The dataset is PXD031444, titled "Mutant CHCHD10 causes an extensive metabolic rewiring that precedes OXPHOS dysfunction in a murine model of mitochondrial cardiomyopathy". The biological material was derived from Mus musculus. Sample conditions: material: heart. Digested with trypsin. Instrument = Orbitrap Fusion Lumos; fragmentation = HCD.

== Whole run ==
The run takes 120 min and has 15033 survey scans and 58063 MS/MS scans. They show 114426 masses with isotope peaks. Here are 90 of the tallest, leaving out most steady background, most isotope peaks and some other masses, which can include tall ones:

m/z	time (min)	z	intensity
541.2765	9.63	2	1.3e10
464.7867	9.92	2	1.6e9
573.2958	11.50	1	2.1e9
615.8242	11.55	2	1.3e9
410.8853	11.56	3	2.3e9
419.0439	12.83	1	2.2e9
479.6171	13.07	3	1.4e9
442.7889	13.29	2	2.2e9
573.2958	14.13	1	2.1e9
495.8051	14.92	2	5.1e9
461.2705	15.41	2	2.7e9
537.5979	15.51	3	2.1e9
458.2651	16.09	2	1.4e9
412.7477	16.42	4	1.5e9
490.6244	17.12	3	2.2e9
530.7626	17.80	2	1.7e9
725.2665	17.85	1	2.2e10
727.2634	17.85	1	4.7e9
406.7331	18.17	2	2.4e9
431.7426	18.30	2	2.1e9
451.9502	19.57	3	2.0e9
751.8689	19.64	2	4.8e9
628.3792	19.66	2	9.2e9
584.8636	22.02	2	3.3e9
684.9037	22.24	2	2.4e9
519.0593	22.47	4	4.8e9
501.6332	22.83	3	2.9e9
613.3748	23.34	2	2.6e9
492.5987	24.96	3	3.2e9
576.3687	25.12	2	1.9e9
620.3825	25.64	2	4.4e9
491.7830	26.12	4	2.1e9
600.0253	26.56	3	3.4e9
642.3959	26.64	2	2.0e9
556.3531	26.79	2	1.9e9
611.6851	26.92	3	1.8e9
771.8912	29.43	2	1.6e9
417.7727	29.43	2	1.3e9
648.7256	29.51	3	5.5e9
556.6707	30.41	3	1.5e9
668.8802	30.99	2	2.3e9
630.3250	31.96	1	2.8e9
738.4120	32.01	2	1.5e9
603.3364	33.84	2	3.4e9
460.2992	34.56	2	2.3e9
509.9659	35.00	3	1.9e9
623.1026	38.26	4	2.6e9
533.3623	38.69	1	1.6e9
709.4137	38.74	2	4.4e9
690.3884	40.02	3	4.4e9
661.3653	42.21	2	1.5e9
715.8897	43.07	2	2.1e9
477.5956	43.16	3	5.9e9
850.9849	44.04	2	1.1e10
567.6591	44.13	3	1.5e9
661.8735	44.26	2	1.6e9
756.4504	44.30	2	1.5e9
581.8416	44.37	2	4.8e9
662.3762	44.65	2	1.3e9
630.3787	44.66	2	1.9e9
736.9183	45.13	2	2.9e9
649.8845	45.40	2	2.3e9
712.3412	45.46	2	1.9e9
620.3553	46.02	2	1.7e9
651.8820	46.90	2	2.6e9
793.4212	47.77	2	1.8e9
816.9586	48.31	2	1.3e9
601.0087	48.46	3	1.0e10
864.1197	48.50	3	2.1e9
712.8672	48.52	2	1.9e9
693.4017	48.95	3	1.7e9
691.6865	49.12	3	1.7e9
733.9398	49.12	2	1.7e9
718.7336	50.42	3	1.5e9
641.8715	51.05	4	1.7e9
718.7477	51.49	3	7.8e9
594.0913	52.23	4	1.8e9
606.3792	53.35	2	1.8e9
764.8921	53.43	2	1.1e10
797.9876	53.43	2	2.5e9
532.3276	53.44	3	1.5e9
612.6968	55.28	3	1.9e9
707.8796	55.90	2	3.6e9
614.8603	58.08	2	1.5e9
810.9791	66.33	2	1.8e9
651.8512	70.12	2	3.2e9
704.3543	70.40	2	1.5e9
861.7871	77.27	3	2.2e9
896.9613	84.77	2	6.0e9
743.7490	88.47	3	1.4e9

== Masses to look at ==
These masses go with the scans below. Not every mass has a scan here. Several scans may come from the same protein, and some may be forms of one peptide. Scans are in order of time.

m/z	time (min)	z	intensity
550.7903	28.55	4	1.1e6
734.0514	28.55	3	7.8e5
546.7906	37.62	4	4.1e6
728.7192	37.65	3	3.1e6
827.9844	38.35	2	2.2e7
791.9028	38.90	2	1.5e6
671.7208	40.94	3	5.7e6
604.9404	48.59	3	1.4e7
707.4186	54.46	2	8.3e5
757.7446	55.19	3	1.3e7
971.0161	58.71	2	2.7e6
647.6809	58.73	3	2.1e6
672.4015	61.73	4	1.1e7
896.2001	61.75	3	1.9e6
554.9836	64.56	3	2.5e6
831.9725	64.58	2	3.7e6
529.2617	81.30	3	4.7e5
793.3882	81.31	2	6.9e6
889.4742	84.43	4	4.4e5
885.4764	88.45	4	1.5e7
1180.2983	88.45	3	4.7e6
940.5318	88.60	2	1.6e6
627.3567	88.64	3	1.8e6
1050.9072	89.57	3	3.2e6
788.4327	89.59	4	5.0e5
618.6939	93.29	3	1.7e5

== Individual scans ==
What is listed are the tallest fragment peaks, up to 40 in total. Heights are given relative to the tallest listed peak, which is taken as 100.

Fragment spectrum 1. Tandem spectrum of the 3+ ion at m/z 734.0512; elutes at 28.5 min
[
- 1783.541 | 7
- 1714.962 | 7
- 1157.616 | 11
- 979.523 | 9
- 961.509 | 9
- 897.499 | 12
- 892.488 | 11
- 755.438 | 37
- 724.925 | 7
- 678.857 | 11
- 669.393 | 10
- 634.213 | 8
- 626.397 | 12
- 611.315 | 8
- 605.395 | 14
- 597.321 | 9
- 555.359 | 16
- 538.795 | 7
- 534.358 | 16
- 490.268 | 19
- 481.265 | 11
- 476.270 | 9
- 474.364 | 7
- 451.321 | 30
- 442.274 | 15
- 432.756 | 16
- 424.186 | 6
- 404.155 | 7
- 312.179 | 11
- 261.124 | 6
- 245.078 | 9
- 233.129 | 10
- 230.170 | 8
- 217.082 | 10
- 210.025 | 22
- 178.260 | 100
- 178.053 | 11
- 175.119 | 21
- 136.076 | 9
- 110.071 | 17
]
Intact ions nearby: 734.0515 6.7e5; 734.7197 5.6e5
Peak labels: y1 at 451.321, y3 at 669.393, y5 at 961.509, y7^2+ at 611.315, b1 at 442.274, b2 at 555.359, b3 at 626.397, b4 at 755.438, b6 at 979.523, b6^2+ at 490.268, b7^2+ at 538.795, y2-CH4SO at 534.358, y3-CH4SO at 605.395, y5-CH4SO at 897.499, y7-CH4SO at 1157.616, b6-H2O^2+ at 481.265, PYY internal at 424.186, imm(H) at 110.071, imm(Y) at 136.076
Proposed peptides:
1. [TMTpro]-HLAEHSPYYEAM[Oxidation]K[TMTpro] | almost certain, 99%

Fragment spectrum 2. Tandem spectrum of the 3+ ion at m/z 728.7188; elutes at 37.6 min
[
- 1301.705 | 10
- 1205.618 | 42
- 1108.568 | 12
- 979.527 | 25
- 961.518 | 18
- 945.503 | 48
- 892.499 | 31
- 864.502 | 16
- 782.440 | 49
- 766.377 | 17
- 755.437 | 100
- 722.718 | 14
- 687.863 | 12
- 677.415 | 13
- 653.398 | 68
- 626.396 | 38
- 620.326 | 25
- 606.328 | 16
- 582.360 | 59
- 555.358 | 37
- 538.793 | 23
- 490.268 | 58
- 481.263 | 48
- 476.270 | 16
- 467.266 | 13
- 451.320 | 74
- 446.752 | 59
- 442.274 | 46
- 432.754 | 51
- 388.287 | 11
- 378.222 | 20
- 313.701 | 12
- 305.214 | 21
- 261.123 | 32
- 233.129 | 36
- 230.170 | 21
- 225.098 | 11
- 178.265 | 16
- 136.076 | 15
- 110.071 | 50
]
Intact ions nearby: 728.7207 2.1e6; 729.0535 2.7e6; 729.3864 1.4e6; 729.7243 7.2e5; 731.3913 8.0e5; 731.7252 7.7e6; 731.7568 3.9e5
Relative to scan 1, the neutral mass is about 16.00 Da lighter. Recurring here: that scan's b1, b2, b3, b4, b6, b6^2+, b7^2+ and y1. Moved by the same mass: scan 1's y3 to 653.398, y5 to 945.503.
Peak labels: y1 at 451.320, y2 at 582.360, y3 at 653.398, y4 at 782.440, y5 at 945.503, y6 at 1108.568, y7 at 1205.618, b1 at 442.274, b2 at 555.358, b3 at 626.396, b3^2+ at 313.701, b4 at 755.437, b4^2+ at 378.222, b5 at 892.499, b5^2+ at 446.752, b6 at 979.527, b6^2+ at 490.268, b7^2+ at 538.793, b8^2+ at 620.326, b10^2+ at 766.377, b6-H2O at 961.518, b6-H2O^2+ at 481.263, a5 at 864.502, precursor-H2O^3+ at 722.718, HS internal at 225.098, PY-CO internal at 233.129, PY internal at 261.123, imm(H) at 110.071, imm(Y) at 136.076, cleaved tag at 305.214
Proposed peptides:
1. [TMTpro]-HLAEHSPYYEAMK[TMTpro] | almost certain, 99%

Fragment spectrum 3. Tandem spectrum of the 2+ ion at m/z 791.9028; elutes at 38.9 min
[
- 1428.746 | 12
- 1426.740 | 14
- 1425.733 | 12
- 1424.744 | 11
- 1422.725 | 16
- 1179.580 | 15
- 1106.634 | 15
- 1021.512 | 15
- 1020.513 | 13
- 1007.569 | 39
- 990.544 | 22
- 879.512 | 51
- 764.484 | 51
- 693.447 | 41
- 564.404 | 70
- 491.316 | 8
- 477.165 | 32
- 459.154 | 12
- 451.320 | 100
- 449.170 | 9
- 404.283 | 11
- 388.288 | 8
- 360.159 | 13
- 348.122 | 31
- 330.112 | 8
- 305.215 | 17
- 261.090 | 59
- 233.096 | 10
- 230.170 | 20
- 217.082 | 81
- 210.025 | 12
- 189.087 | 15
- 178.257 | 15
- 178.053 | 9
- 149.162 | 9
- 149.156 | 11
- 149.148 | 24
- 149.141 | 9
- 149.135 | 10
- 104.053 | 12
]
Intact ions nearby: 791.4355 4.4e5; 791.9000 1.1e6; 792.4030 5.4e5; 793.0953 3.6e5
Peak labels: y1 at 451.320, y2 at 564.404, y3 at 693.447, y4 at 764.484, y5 at 879.512, y6 at 1007.569, y7 at 1106.634, b2 at 217.082, b3 at 348.122, b4 at 477.165, y6-NH3 at 990.544, b3-H2O at 330.112, b4-H2O at 459.154, a2 at 189.087, a4 at 449.170, EM-CO internal at 233.096, EM internal at 261.090, MEV internal at 360.159, imm(M) at 104.053, cleaved tag at 305.215
Proposed peptides:
1. SEMEVQDAELK[TMTpro] | almost certain, 99%

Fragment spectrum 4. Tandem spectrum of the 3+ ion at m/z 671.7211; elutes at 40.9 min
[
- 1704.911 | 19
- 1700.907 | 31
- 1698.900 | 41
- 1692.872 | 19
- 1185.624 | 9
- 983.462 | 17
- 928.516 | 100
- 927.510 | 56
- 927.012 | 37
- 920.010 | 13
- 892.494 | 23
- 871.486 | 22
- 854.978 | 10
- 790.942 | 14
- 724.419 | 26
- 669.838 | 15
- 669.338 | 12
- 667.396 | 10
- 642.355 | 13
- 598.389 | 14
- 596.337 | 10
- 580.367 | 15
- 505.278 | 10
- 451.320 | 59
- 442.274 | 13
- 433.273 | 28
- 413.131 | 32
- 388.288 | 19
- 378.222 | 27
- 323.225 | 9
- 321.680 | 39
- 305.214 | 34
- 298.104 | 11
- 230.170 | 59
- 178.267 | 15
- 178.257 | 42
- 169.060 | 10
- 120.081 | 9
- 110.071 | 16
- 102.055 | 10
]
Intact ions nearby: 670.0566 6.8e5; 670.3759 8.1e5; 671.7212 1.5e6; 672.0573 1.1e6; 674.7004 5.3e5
Peak labels: y1 at 451.320, y2 at 598.389, y4^2+ at 580.367, y7^2+ at 790.942, b1 at 433.273, b2 at 596.337, b5 at 983.462, imm(E) at 102.055, imm(F) at 120.081, cleaved tag at 305.214
Proposed peptides:
1. [TMTpro]-QYEEEK[TMTpro]FK[TMTpro] | highly likely, 95%

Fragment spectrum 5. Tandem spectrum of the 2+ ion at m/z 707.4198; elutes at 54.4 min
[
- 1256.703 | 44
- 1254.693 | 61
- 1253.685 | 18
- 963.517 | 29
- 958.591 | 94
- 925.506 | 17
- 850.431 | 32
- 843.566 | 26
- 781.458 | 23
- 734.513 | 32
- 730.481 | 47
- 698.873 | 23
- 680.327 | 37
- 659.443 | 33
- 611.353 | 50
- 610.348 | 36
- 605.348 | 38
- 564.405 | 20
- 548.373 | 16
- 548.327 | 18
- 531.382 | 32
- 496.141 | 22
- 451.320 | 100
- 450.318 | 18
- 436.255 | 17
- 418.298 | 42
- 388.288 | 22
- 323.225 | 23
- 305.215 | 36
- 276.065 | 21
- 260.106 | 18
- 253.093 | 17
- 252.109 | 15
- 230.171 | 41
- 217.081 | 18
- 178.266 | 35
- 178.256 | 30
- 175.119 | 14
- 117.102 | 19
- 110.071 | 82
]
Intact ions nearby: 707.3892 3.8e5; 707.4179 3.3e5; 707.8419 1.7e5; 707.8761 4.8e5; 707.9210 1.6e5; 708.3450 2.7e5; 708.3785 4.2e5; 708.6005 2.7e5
Peak labels: y1 at 451.320, y2 at 564.405, b1 at 418.298, b5 at 850.431, b6 at 963.517, cleaved tag at 305.215
Proposed peptides:
1. [TMTpro]-LDGMELK[TMTpro] | less likely, 20%
2. [TMTpro]-MEGVELK[TMTpro] | less likely, 15%
More than one sequence is compatible with the scan.

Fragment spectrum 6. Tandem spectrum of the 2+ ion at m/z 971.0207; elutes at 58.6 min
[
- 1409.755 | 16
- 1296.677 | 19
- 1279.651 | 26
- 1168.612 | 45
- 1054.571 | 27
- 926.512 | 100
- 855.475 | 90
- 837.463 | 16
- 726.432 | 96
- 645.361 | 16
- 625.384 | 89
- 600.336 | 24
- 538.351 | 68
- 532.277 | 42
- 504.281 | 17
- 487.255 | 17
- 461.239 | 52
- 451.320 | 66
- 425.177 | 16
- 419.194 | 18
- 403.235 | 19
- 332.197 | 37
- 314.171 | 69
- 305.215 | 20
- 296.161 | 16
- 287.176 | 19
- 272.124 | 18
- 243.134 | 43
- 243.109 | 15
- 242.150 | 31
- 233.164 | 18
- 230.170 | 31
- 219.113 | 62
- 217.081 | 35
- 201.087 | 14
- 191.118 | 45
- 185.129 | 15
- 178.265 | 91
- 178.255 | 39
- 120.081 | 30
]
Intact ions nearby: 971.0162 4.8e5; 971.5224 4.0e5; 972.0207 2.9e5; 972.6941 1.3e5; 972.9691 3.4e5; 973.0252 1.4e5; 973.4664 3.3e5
Peak labels: y1 at 451.320, y2 at 538.351, y3 at 625.384, y4 at 726.432, y5 at 855.475, y6 at 926.512, y7 at 1054.571, y8 at 1168.612, y9 at 1296.677, y10 at 1409.755, b2 at 219.113, b3 at 332.197, b4 at 461.239, b5 at 532.277, b6 at 645.361, y5-H2O at 837.463, y9-NH3 at 1279.651, a2 at 191.118, a5 at 504.281, AL internal at 185.129, EA internal at 201.087, LQ internal at 242.150, QN internal at 243.109, LE internal at 243.134, LEA-H2O internal at 296.161, LEA internal at 314.171, imm(F) at 120.081, cleaved tag at 305.215
Proposed peptides:
1. AFLEALQNQAETSSK[TMTpro] | almost certain, 99%

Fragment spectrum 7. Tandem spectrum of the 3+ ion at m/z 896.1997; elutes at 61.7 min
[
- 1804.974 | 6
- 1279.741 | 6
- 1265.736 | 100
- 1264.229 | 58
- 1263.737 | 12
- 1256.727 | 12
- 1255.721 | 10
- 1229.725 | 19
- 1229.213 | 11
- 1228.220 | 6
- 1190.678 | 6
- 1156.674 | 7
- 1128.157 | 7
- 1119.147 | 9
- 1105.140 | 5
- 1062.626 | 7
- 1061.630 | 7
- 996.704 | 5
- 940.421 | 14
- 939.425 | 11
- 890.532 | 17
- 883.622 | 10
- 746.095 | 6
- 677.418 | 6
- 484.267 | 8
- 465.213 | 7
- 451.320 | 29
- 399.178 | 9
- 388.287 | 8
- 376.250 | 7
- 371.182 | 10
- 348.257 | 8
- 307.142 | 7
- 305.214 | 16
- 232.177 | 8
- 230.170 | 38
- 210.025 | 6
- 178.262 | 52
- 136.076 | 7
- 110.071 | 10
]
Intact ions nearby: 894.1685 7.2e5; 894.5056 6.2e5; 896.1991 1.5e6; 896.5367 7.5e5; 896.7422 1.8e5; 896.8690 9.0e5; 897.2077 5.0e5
Peak labels: y1 at 451.320, y2 at 883.622, y3 at 996.704, b1 at 376.250, b4 at 677.418, b7 at 1061.630, b8 at 1190.678, a1 at 348.257, precursor-NH3^3+ at 890.532, cleaved tag at 305.214, b7 isotope at 1062.626
Proposed peptides:
1. [TMTpro]-ASTLLRDEELEEIK[TMTpro]K[TMTpro] | almost certain, 99%

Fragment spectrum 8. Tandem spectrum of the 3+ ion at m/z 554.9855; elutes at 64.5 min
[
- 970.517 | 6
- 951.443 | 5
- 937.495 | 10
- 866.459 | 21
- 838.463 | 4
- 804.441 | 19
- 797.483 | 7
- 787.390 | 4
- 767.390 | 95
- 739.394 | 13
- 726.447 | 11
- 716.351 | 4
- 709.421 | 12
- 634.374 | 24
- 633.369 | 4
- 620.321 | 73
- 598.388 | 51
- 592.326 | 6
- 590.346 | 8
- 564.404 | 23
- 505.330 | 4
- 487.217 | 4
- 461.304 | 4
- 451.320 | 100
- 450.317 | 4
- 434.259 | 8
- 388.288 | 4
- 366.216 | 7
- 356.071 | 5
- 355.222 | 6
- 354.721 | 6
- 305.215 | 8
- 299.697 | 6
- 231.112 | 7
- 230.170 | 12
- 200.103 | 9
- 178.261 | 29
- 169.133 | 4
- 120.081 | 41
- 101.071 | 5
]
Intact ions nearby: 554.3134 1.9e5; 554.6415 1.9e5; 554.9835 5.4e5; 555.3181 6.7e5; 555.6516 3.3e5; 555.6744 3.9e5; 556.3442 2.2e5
Peak labels: y1 at 451.320, y2 at 598.388, y2^2+ at 299.697, y3 at 726.447, y4 at 797.483, b1 at 434.259, b3 at 620.321, b4 at 767.390, b5 at 866.459, b6 at 937.495, y3-NH3 at 709.421, a3 at 592.326, a4 at 739.394, a5 at 838.463, AQ internal at 200.103, imm(Q) at 101.071, imm(F) at 120.081, cleaved tag at 305.215
Proposed peptides:
1. [TMTpro]-EGEFVAQFK[TMTpro] | almost certain, 99%

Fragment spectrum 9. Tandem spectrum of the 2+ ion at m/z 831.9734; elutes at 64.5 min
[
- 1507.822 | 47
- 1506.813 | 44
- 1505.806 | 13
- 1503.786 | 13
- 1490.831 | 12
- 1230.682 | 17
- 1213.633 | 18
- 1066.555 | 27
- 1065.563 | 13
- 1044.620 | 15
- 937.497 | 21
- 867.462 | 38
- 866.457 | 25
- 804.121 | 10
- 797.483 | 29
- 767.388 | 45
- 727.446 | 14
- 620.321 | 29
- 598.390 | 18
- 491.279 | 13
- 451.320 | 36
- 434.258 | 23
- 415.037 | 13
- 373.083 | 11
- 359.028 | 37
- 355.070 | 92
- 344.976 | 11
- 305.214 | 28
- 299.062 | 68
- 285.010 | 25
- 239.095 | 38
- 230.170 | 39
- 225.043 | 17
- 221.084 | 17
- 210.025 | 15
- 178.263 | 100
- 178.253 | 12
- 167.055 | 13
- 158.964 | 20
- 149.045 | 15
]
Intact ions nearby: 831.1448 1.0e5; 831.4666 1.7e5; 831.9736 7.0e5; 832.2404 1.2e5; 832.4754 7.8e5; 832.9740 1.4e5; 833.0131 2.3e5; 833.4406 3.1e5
Same neutral mass as scan 8, in a different charge state and at about the same time. The peaks in common include that scan's b1, b3, b4, b5, b6, y1, y2 and y4.
Peak labels: y1 at 451.320, y2 at 598.390, y4 at 797.483, b1 at 434.258, b2 at 491.279, b3 at 620.321, b4 at 767.388, b5 at 866.457, b6 at 937.497, b7 at 1065.563, cleaved tag at 305.214
Proposed peptides:
1. [TMTpro]-EGEFVAQFK[TMTpro] | almost certain, 99%

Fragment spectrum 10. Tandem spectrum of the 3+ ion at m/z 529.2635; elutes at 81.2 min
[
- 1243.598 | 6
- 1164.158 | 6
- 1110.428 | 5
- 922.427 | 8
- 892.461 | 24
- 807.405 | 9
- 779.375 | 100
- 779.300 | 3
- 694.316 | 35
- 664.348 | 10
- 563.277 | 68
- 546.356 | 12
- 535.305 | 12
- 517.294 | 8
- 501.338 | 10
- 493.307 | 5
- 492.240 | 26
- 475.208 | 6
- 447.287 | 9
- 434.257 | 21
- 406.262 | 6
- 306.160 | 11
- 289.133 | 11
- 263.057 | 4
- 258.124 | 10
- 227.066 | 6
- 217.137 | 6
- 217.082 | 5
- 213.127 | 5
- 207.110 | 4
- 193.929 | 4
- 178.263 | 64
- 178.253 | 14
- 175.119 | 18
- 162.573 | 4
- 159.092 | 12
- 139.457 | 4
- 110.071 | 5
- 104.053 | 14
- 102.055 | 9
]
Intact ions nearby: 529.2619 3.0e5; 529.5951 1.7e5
Peak labels: y1 at 175.119, y2 at 306.160, y3 at 492.240, y4 at 563.277, y5 at 694.316, y6 at 807.405, y7 at 922.427, b1 at 434.257, b2 at 535.305, b3 at 664.348, b4 at 779.375, b5 at 892.461, y2-NH3 at 289.133, y3-NH3 at 475.208, b2-H2O at 517.294, a1 at 406.262, AW internal at 258.124, imm(E) at 102.055, imm(M) at 104.053, imm(W) at 159.092
Proposed peptides:
1. [TMTpro]-ETEDLMAWMR | almost certain, 99%

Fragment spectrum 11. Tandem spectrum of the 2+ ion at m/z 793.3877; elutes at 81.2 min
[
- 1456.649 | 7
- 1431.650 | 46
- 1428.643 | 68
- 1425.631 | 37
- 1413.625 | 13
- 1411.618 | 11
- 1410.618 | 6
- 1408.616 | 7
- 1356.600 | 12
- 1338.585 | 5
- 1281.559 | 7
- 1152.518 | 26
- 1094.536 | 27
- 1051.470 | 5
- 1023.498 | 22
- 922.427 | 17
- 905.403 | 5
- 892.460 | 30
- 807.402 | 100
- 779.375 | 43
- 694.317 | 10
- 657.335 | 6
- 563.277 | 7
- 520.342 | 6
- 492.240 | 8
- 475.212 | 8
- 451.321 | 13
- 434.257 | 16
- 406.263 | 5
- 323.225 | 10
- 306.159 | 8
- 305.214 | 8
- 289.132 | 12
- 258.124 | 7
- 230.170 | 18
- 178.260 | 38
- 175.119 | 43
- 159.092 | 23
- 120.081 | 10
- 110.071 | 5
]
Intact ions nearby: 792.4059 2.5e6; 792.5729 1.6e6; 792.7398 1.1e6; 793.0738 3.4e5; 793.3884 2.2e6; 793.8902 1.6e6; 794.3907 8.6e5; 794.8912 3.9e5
Same neutral mass as scan 10, at another charge and at about the same time. Recurring here: that scan's b5, y1, y2, y3, y4, y5, y6 and y7.
Peak labels: y1 at 175.119, y2 at 306.159, y3 at 492.240, y4 at 563.277, y5 at 694.317, y6 at 807.402, y7 at 922.427, y8 at 1051.470, y9 at 1152.518, b1 at 434.257, b4 at 779.375, b5 at 892.460, b6 at 1023.498, b7 at 1094.536, y2-NH3 at 289.132, y3-NH3 at 475.212, y7-NH3 at 905.403, a1 at 406.263, AW internal at 258.124, imm(W) at 159.092, cleaved tag at 305.214
Proposed peptides:
1. [TMTpro]-ETEDLMAWMR | almost certain, 99%

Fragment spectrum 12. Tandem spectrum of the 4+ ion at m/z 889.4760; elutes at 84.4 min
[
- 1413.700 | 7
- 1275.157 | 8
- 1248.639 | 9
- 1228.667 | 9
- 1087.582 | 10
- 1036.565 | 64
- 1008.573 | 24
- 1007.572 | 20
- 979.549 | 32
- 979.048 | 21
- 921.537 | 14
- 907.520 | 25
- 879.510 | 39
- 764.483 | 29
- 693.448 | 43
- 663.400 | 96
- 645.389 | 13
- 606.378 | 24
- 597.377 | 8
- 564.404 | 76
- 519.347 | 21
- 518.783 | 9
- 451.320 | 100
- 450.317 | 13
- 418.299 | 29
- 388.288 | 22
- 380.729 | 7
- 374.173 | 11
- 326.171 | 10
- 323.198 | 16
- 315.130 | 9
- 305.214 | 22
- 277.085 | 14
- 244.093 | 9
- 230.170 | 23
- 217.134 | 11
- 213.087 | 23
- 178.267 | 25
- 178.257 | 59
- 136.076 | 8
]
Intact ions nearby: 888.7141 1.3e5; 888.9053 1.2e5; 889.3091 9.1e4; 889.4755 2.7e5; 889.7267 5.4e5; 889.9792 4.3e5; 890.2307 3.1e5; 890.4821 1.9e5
Relative to scan 3, this peptide measures about 1972.08 Da heavier. Recurring here: that scan's y1, y2, y3, y4, y5 and y6.
Peak labels: y1 at 451.320, y2 at 564.404, y3 at 693.448, y4 at 764.483, y5 at 879.510, y6 at 1007.572, b1 at 418.299, b2 at 519.347, b3 at 606.378, b4 at 663.400, b6 at 907.520, b7 at 1036.565, b9 at 1248.639, b12^2+ at 979.048, b4-H2O at 645.389, a7 at 1008.573, PD internal at 213.087, QD internal at 244.093, EM[Oxidation] internal at 277.085, QDA internal at 315.130, PDL internal at 326.171, PFE internal at 374.173, PDLYK[TMTpro] internal at 921.537, imm(Y) at 136.076, cleaved tag at 305.214, b12^2+ isotope at 979.549
Proposed peptides:
1. [TMTpro]-ITSGPFEPDLYK[TMTpro]SEM[Oxidation]EVQDAELK[TMTpro] | almost certain, 99%

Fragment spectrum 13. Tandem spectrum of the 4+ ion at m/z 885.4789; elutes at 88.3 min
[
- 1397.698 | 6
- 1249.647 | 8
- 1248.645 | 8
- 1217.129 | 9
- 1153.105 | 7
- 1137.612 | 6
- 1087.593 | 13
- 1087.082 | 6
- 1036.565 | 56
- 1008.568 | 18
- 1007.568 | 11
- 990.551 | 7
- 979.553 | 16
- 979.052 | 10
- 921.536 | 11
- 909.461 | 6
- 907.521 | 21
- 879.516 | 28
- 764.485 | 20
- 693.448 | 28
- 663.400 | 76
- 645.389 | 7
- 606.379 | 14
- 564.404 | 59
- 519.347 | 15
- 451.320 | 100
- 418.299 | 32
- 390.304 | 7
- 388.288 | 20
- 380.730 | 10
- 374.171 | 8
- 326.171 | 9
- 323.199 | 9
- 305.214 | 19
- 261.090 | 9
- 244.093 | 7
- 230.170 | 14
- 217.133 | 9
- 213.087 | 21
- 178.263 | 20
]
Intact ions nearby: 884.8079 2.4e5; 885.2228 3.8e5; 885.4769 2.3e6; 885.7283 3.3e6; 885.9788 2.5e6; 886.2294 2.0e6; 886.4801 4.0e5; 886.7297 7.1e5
Against scan 12, the neutral mass is about 15.99 Da lighter. The peaks in common include scan 12's b9, b12^2+, y1, y2, y3, y4, y5 and y6.
Peak labels: y1 at 451.320, y2 at 564.404, y3 at 693.448, y4 at 764.485, y5 at 879.516, y6 at 1007.568, b1 at 418.299, b2 at 519.347, b3 at 606.379, b4 at 663.400, b6 at 907.521, b7 at 1036.565, b9 at 1248.645, b12^2+ at 979.052, b14^2+ at 1087.082, b16^2+ at 1217.129, y6-NH3 at 990.551, y14-NH3^2+ at 1137.612, b4-H2O at 645.389, a1 at 390.304, a7 at 1008.568, PD internal at 213.087, QD internal at 244.093, EM internal at 261.090, PDL internal at 326.171, PFE internal at 374.171, PDLYK[TMTpro] internal at 921.536, cleaved tag at 305.214, b12^2+ isotope at 979.553, b9 isotope at 1249.647
Proposed peptides:
1. [TMTpro]-ITSGPFEPDLYK[TMTpro]SEMEVQDAELK[TMTpro] | almost certain, 99%

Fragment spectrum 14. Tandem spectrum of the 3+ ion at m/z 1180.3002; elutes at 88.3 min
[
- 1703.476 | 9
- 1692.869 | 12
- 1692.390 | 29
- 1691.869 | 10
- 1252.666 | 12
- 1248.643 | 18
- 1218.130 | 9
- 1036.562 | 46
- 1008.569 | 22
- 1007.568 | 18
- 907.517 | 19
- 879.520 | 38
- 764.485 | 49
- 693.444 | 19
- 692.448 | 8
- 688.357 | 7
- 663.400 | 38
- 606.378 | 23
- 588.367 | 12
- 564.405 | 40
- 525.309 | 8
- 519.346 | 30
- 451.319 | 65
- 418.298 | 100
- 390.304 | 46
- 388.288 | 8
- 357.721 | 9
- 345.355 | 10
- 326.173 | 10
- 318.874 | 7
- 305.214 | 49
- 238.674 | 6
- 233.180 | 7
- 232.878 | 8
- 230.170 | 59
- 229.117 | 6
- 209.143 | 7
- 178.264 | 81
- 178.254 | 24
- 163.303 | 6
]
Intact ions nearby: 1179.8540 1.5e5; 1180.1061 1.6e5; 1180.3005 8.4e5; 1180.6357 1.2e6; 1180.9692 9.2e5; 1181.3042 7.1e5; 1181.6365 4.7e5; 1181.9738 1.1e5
Same neutral mass as scan 13, in a different charge state and at about the same time. Shared peaks include scan 13's b6, b7, b9, y1, y2, y3, y4 and y6.
Peak labels: y1 at 451.319, y2 at 564.405, y3 at 693.444, y4 at 764.485, y6 at 1007.568, b1 at 418.298, b2 at 519.346, b3 at 606.378, b4 at 663.400, b6 at 907.517, b7 at 1036.562, b9 at 1248.643, b3-H2O at 588.367, a1 at 390.304, a6 at 879.520, a7 at 1008.569, DL internal at 229.117, PDL internal at 326.173, cleaved tag at 305.214
Proposed peptides:
1. [TMTpro]-ITSGPFEPDLYK[TMTpro]SEMEVQDAELK[TMTpro] | almost certain, 99%

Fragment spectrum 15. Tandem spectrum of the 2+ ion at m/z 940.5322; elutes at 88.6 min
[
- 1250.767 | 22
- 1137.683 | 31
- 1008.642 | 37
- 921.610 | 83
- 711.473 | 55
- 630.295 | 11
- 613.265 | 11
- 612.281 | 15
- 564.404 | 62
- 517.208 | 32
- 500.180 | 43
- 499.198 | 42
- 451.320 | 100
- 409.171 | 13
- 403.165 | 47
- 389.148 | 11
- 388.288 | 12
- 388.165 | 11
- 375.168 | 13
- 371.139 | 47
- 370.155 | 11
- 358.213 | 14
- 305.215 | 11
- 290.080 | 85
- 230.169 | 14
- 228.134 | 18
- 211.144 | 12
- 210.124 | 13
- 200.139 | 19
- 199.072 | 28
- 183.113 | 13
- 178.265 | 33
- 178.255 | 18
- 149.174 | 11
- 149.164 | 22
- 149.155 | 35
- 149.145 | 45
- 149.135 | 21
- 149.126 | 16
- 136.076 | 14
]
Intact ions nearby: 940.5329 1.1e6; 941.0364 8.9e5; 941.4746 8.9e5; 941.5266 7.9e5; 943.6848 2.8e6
Peak labels: y1 at 451.320, y2 at 564.404, y3 at 711.473, y5 at 921.610, y6 at 1008.642, y7 at 1137.683, y8 at 1250.767, b2 at 228.134, b3 at 388.165, b4 at 517.208, b5 at 630.295, b2-H2O at 210.124, b3-H2O at 370.155, b3-NH3 at 371.139, b4-H2O at 499.198, b4-NH3 at 500.180, b5-H2O at 612.281, b5-NH3 at 613.265, a2 at 200.139, PL internal at 211.144, C[Carbamidomethyl]E internal at 290.080, PLF internal at 358.213, VC[Carbamidomethyl]E internal at 389.148, C[Carbamidomethyl]EI internal at 403.165, cleaved tag at 305.215
Proposed peptides:
1. QVC[Carbamidomethyl]EIIESPLFLK[TMTpro] | almost certain, 99%

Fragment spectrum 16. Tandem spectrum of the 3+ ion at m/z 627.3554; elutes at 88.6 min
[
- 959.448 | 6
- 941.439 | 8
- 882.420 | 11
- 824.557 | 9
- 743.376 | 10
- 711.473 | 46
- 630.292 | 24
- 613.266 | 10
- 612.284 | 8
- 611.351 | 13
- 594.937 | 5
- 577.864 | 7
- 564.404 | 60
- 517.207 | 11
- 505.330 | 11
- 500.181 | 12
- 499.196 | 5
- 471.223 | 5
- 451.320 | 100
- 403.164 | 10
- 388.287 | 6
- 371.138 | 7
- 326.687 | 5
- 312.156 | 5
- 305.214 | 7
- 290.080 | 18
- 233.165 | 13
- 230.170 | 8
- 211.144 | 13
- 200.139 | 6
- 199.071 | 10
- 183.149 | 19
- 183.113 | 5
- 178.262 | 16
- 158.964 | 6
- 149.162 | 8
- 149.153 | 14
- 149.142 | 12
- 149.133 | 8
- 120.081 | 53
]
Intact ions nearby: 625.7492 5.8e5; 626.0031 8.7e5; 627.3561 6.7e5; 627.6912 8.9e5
Same neutral mass as scan 15, in a different charge state and at about the same time. Shared peaks include that scan's b4, b5, y1, y2 and y3.
Peak labels: y1 at 451.320, y2 at 564.404, y3 at 711.473, y4 at 824.557, b4 at 517.207, b5 at 630.292, b6 at 743.376, b8 at 959.448, b3-NH3 at 371.138, b4-H2O at 499.196, b4-NH3 at 500.181, b5-H2O at 612.284, b5-NH3 at 613.266, b8-H2O at 941.439, a2 at 200.139, PL-CO internal at 183.149, PL internal at 211.144, C[Carbamidomethyl]E internal at 290.080, C[Carbamidomethyl]EI internal at 403.164, imm(F) at 120.081, cleaved tag at 305.214
Proposed peptides:
1. QVC[Carbamidomethyl]EIIESPLFLK[TMTpro] | almost certain, 99%

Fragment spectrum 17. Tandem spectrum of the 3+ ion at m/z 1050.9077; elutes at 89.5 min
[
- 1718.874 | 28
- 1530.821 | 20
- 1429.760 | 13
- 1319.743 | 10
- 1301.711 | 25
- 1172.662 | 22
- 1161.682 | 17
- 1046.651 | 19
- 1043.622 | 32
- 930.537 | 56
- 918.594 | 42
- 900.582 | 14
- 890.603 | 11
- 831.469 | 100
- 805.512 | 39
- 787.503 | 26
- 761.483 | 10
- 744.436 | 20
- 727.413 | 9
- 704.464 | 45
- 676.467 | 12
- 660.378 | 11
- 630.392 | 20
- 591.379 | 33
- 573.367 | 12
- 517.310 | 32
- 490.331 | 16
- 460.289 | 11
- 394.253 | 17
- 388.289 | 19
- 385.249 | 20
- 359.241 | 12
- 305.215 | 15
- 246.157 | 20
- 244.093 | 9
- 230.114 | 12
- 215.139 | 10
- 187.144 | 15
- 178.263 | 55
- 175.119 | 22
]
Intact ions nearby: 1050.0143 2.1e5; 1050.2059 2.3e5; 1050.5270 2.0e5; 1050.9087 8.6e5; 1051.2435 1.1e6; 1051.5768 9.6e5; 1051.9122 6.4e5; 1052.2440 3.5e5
Peak labels: y1 at 175.119, y2 at 246.157, y3 at 359.241, y4 at 460.289, y5 at 517.310, y6 at 630.392, y7 at 744.436, y8 at 831.469, y9 at 930.537, y10 at 1043.622, y11 at 1172.662, y12 at 1301.711, y13 at 1429.760, y14 at 1530.821, y16 at 1718.874, b2 at 490.331, b3 at 591.379, b4 at 704.464, b5 at 805.512, b6 at 918.594, b7 at 1046.651, b8 at 1161.682, b10 at 1319.743, b10^2+ at 660.378, y7-NH3 at 727.413, b3-H2O at 573.367, b5-H2O at 787.503, b5-H2O^2+ at 394.253, b6-H2O at 900.582, a4 at 676.467, a6 at 890.603, TI-CO internal at 187.144, TI internal at 215.139, TQ internal at 230.114, QD internal at 244.093, cleaved tag at 305.215
Proposed peptides:
1. K[TMTpro]GTITIQDTGIGMTQEELVSNLGTIAR | almost certain, 99%

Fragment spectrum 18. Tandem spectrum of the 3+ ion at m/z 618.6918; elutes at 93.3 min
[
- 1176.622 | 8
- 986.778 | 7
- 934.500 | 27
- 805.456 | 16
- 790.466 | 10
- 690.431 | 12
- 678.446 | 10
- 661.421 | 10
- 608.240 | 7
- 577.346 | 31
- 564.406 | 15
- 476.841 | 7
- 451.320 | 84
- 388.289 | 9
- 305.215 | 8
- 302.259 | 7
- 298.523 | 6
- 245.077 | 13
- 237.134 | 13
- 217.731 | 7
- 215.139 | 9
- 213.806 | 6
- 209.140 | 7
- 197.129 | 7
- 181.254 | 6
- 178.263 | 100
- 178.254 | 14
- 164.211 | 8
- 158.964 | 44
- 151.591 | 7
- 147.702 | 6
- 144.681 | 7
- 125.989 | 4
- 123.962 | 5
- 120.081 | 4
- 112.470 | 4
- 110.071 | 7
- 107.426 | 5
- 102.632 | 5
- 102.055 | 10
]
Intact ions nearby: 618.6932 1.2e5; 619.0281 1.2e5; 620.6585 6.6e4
Peak labels: y1 at 451.320, y2 at 564.406, y3 at 678.446, b2 at 237.134, b5 at 577.346, b6 at 690.431, b7 at 805.456, b8 at 934.500, b10 at 1176.622, y3-NH3 at 661.421, y4-NH3 at 790.466, a2 at 209.140, DE internal at 245.077, imm(E) at 102.055, imm(H) at 110.071, cleaved tag at 305.215
Proposed peptides:
1. HVLNLLDEIENIK[TMTpro] | almost certain, 99%

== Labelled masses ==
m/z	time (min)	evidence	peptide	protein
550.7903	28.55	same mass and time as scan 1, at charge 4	[TMTpro]-HLAEHSPYYEAM[Oxidation]K[TMTpro]	Trap1
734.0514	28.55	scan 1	[TMTpro]-HLAEHSPYYEAM[Oxidation]K[TMTpro]	Trap1
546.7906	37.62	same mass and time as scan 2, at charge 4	[TMTpro]-HLAEHSPYYEAMK[TMTpro]	Trap1
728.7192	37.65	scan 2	[TMTpro]-HLAEHSPYYEAMK[TMTpro]	Trap1
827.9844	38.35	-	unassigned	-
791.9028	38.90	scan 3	SEMEVQDAELK[TMTpro]	Pa2g4
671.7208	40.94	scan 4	[TMTpro]-QYEEEK[TMTpro]FK[TMTpro]	Bnip2
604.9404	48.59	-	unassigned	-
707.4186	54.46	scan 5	[TMTpro]-LDGMELK[TMTpro] (only a guess)	-
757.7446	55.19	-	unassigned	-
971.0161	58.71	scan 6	AFLEALQNQAETSSK[TMTpro]	Trap1
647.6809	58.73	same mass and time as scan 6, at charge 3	AFLEALQNQAETSSK[TMTpro]	Trap1
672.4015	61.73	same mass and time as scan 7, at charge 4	[TMTpro]-ASTLLRDEELEEIK[TMTpro]K[TMTpro]	Chp1
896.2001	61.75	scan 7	[TMTpro]-ASTLLRDEELEEIK[TMTpro]K[TMTpro]	Chp1
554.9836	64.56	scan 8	[TMTpro]-EGEFVAQFK[TMTpro]	Pa2g4
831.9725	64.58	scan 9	[TMTpro]-EGEFVAQFK[TMTpro]	Pa2g4
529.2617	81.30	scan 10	[TMTpro]-ETEDLMAWMR	Trap1
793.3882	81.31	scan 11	[TMTpro]-ETEDLMAWMR	Trap1
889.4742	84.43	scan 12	[TMTpro]-ITSGPFEPDLYK[TMTpro]SEM[Oxidation]EVQDAELK[TMTpro]	Pa2g4
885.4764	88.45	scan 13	[TMTpro]-ITSGPFEPDLYK[TMTpro]SEMEVQDAELK[TMTpro]	Pa2g4
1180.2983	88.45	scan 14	[TMTpro]-ITSGPFEPDLYK[TMTpro]SEMEVQDAELK[TMTpro]	Pa2g4
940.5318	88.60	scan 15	QVC[Carbamidomethyl]EIIESPLFLK[TMTpro]	Cops6
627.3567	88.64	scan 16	QVC[Carbamidomethyl]EIIESPLFLK[TMTpro]	Cops6
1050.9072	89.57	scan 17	K[TMTpro]GTITIQDTGIGMTQEELVSNLGTIAR	Trap1
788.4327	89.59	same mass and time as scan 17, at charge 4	K[TMTpro]GTITIQDTGIGMTQEELVSNLGTIAR	Trap1
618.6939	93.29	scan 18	HVLNLLDEIENIK[TMTpro]	Exoc4

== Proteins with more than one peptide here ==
- Scans 1, 2, 6, 10, 11 and 17: 4 peptides of Heat shock protein 75 kDa, mitochondrial (Trap1, Q9CQN1). These scans cover residues 153-179, 184-198, 508-520 and 580-589 of its 706 residues.
- Scans 3, 8, 9, 12, 13 and 14: 3 peptides of Proliferation-associated protein 2G4 (Pa2g4, P50580). These scans cover residues 312-320 and 333-355 of its 394 residues.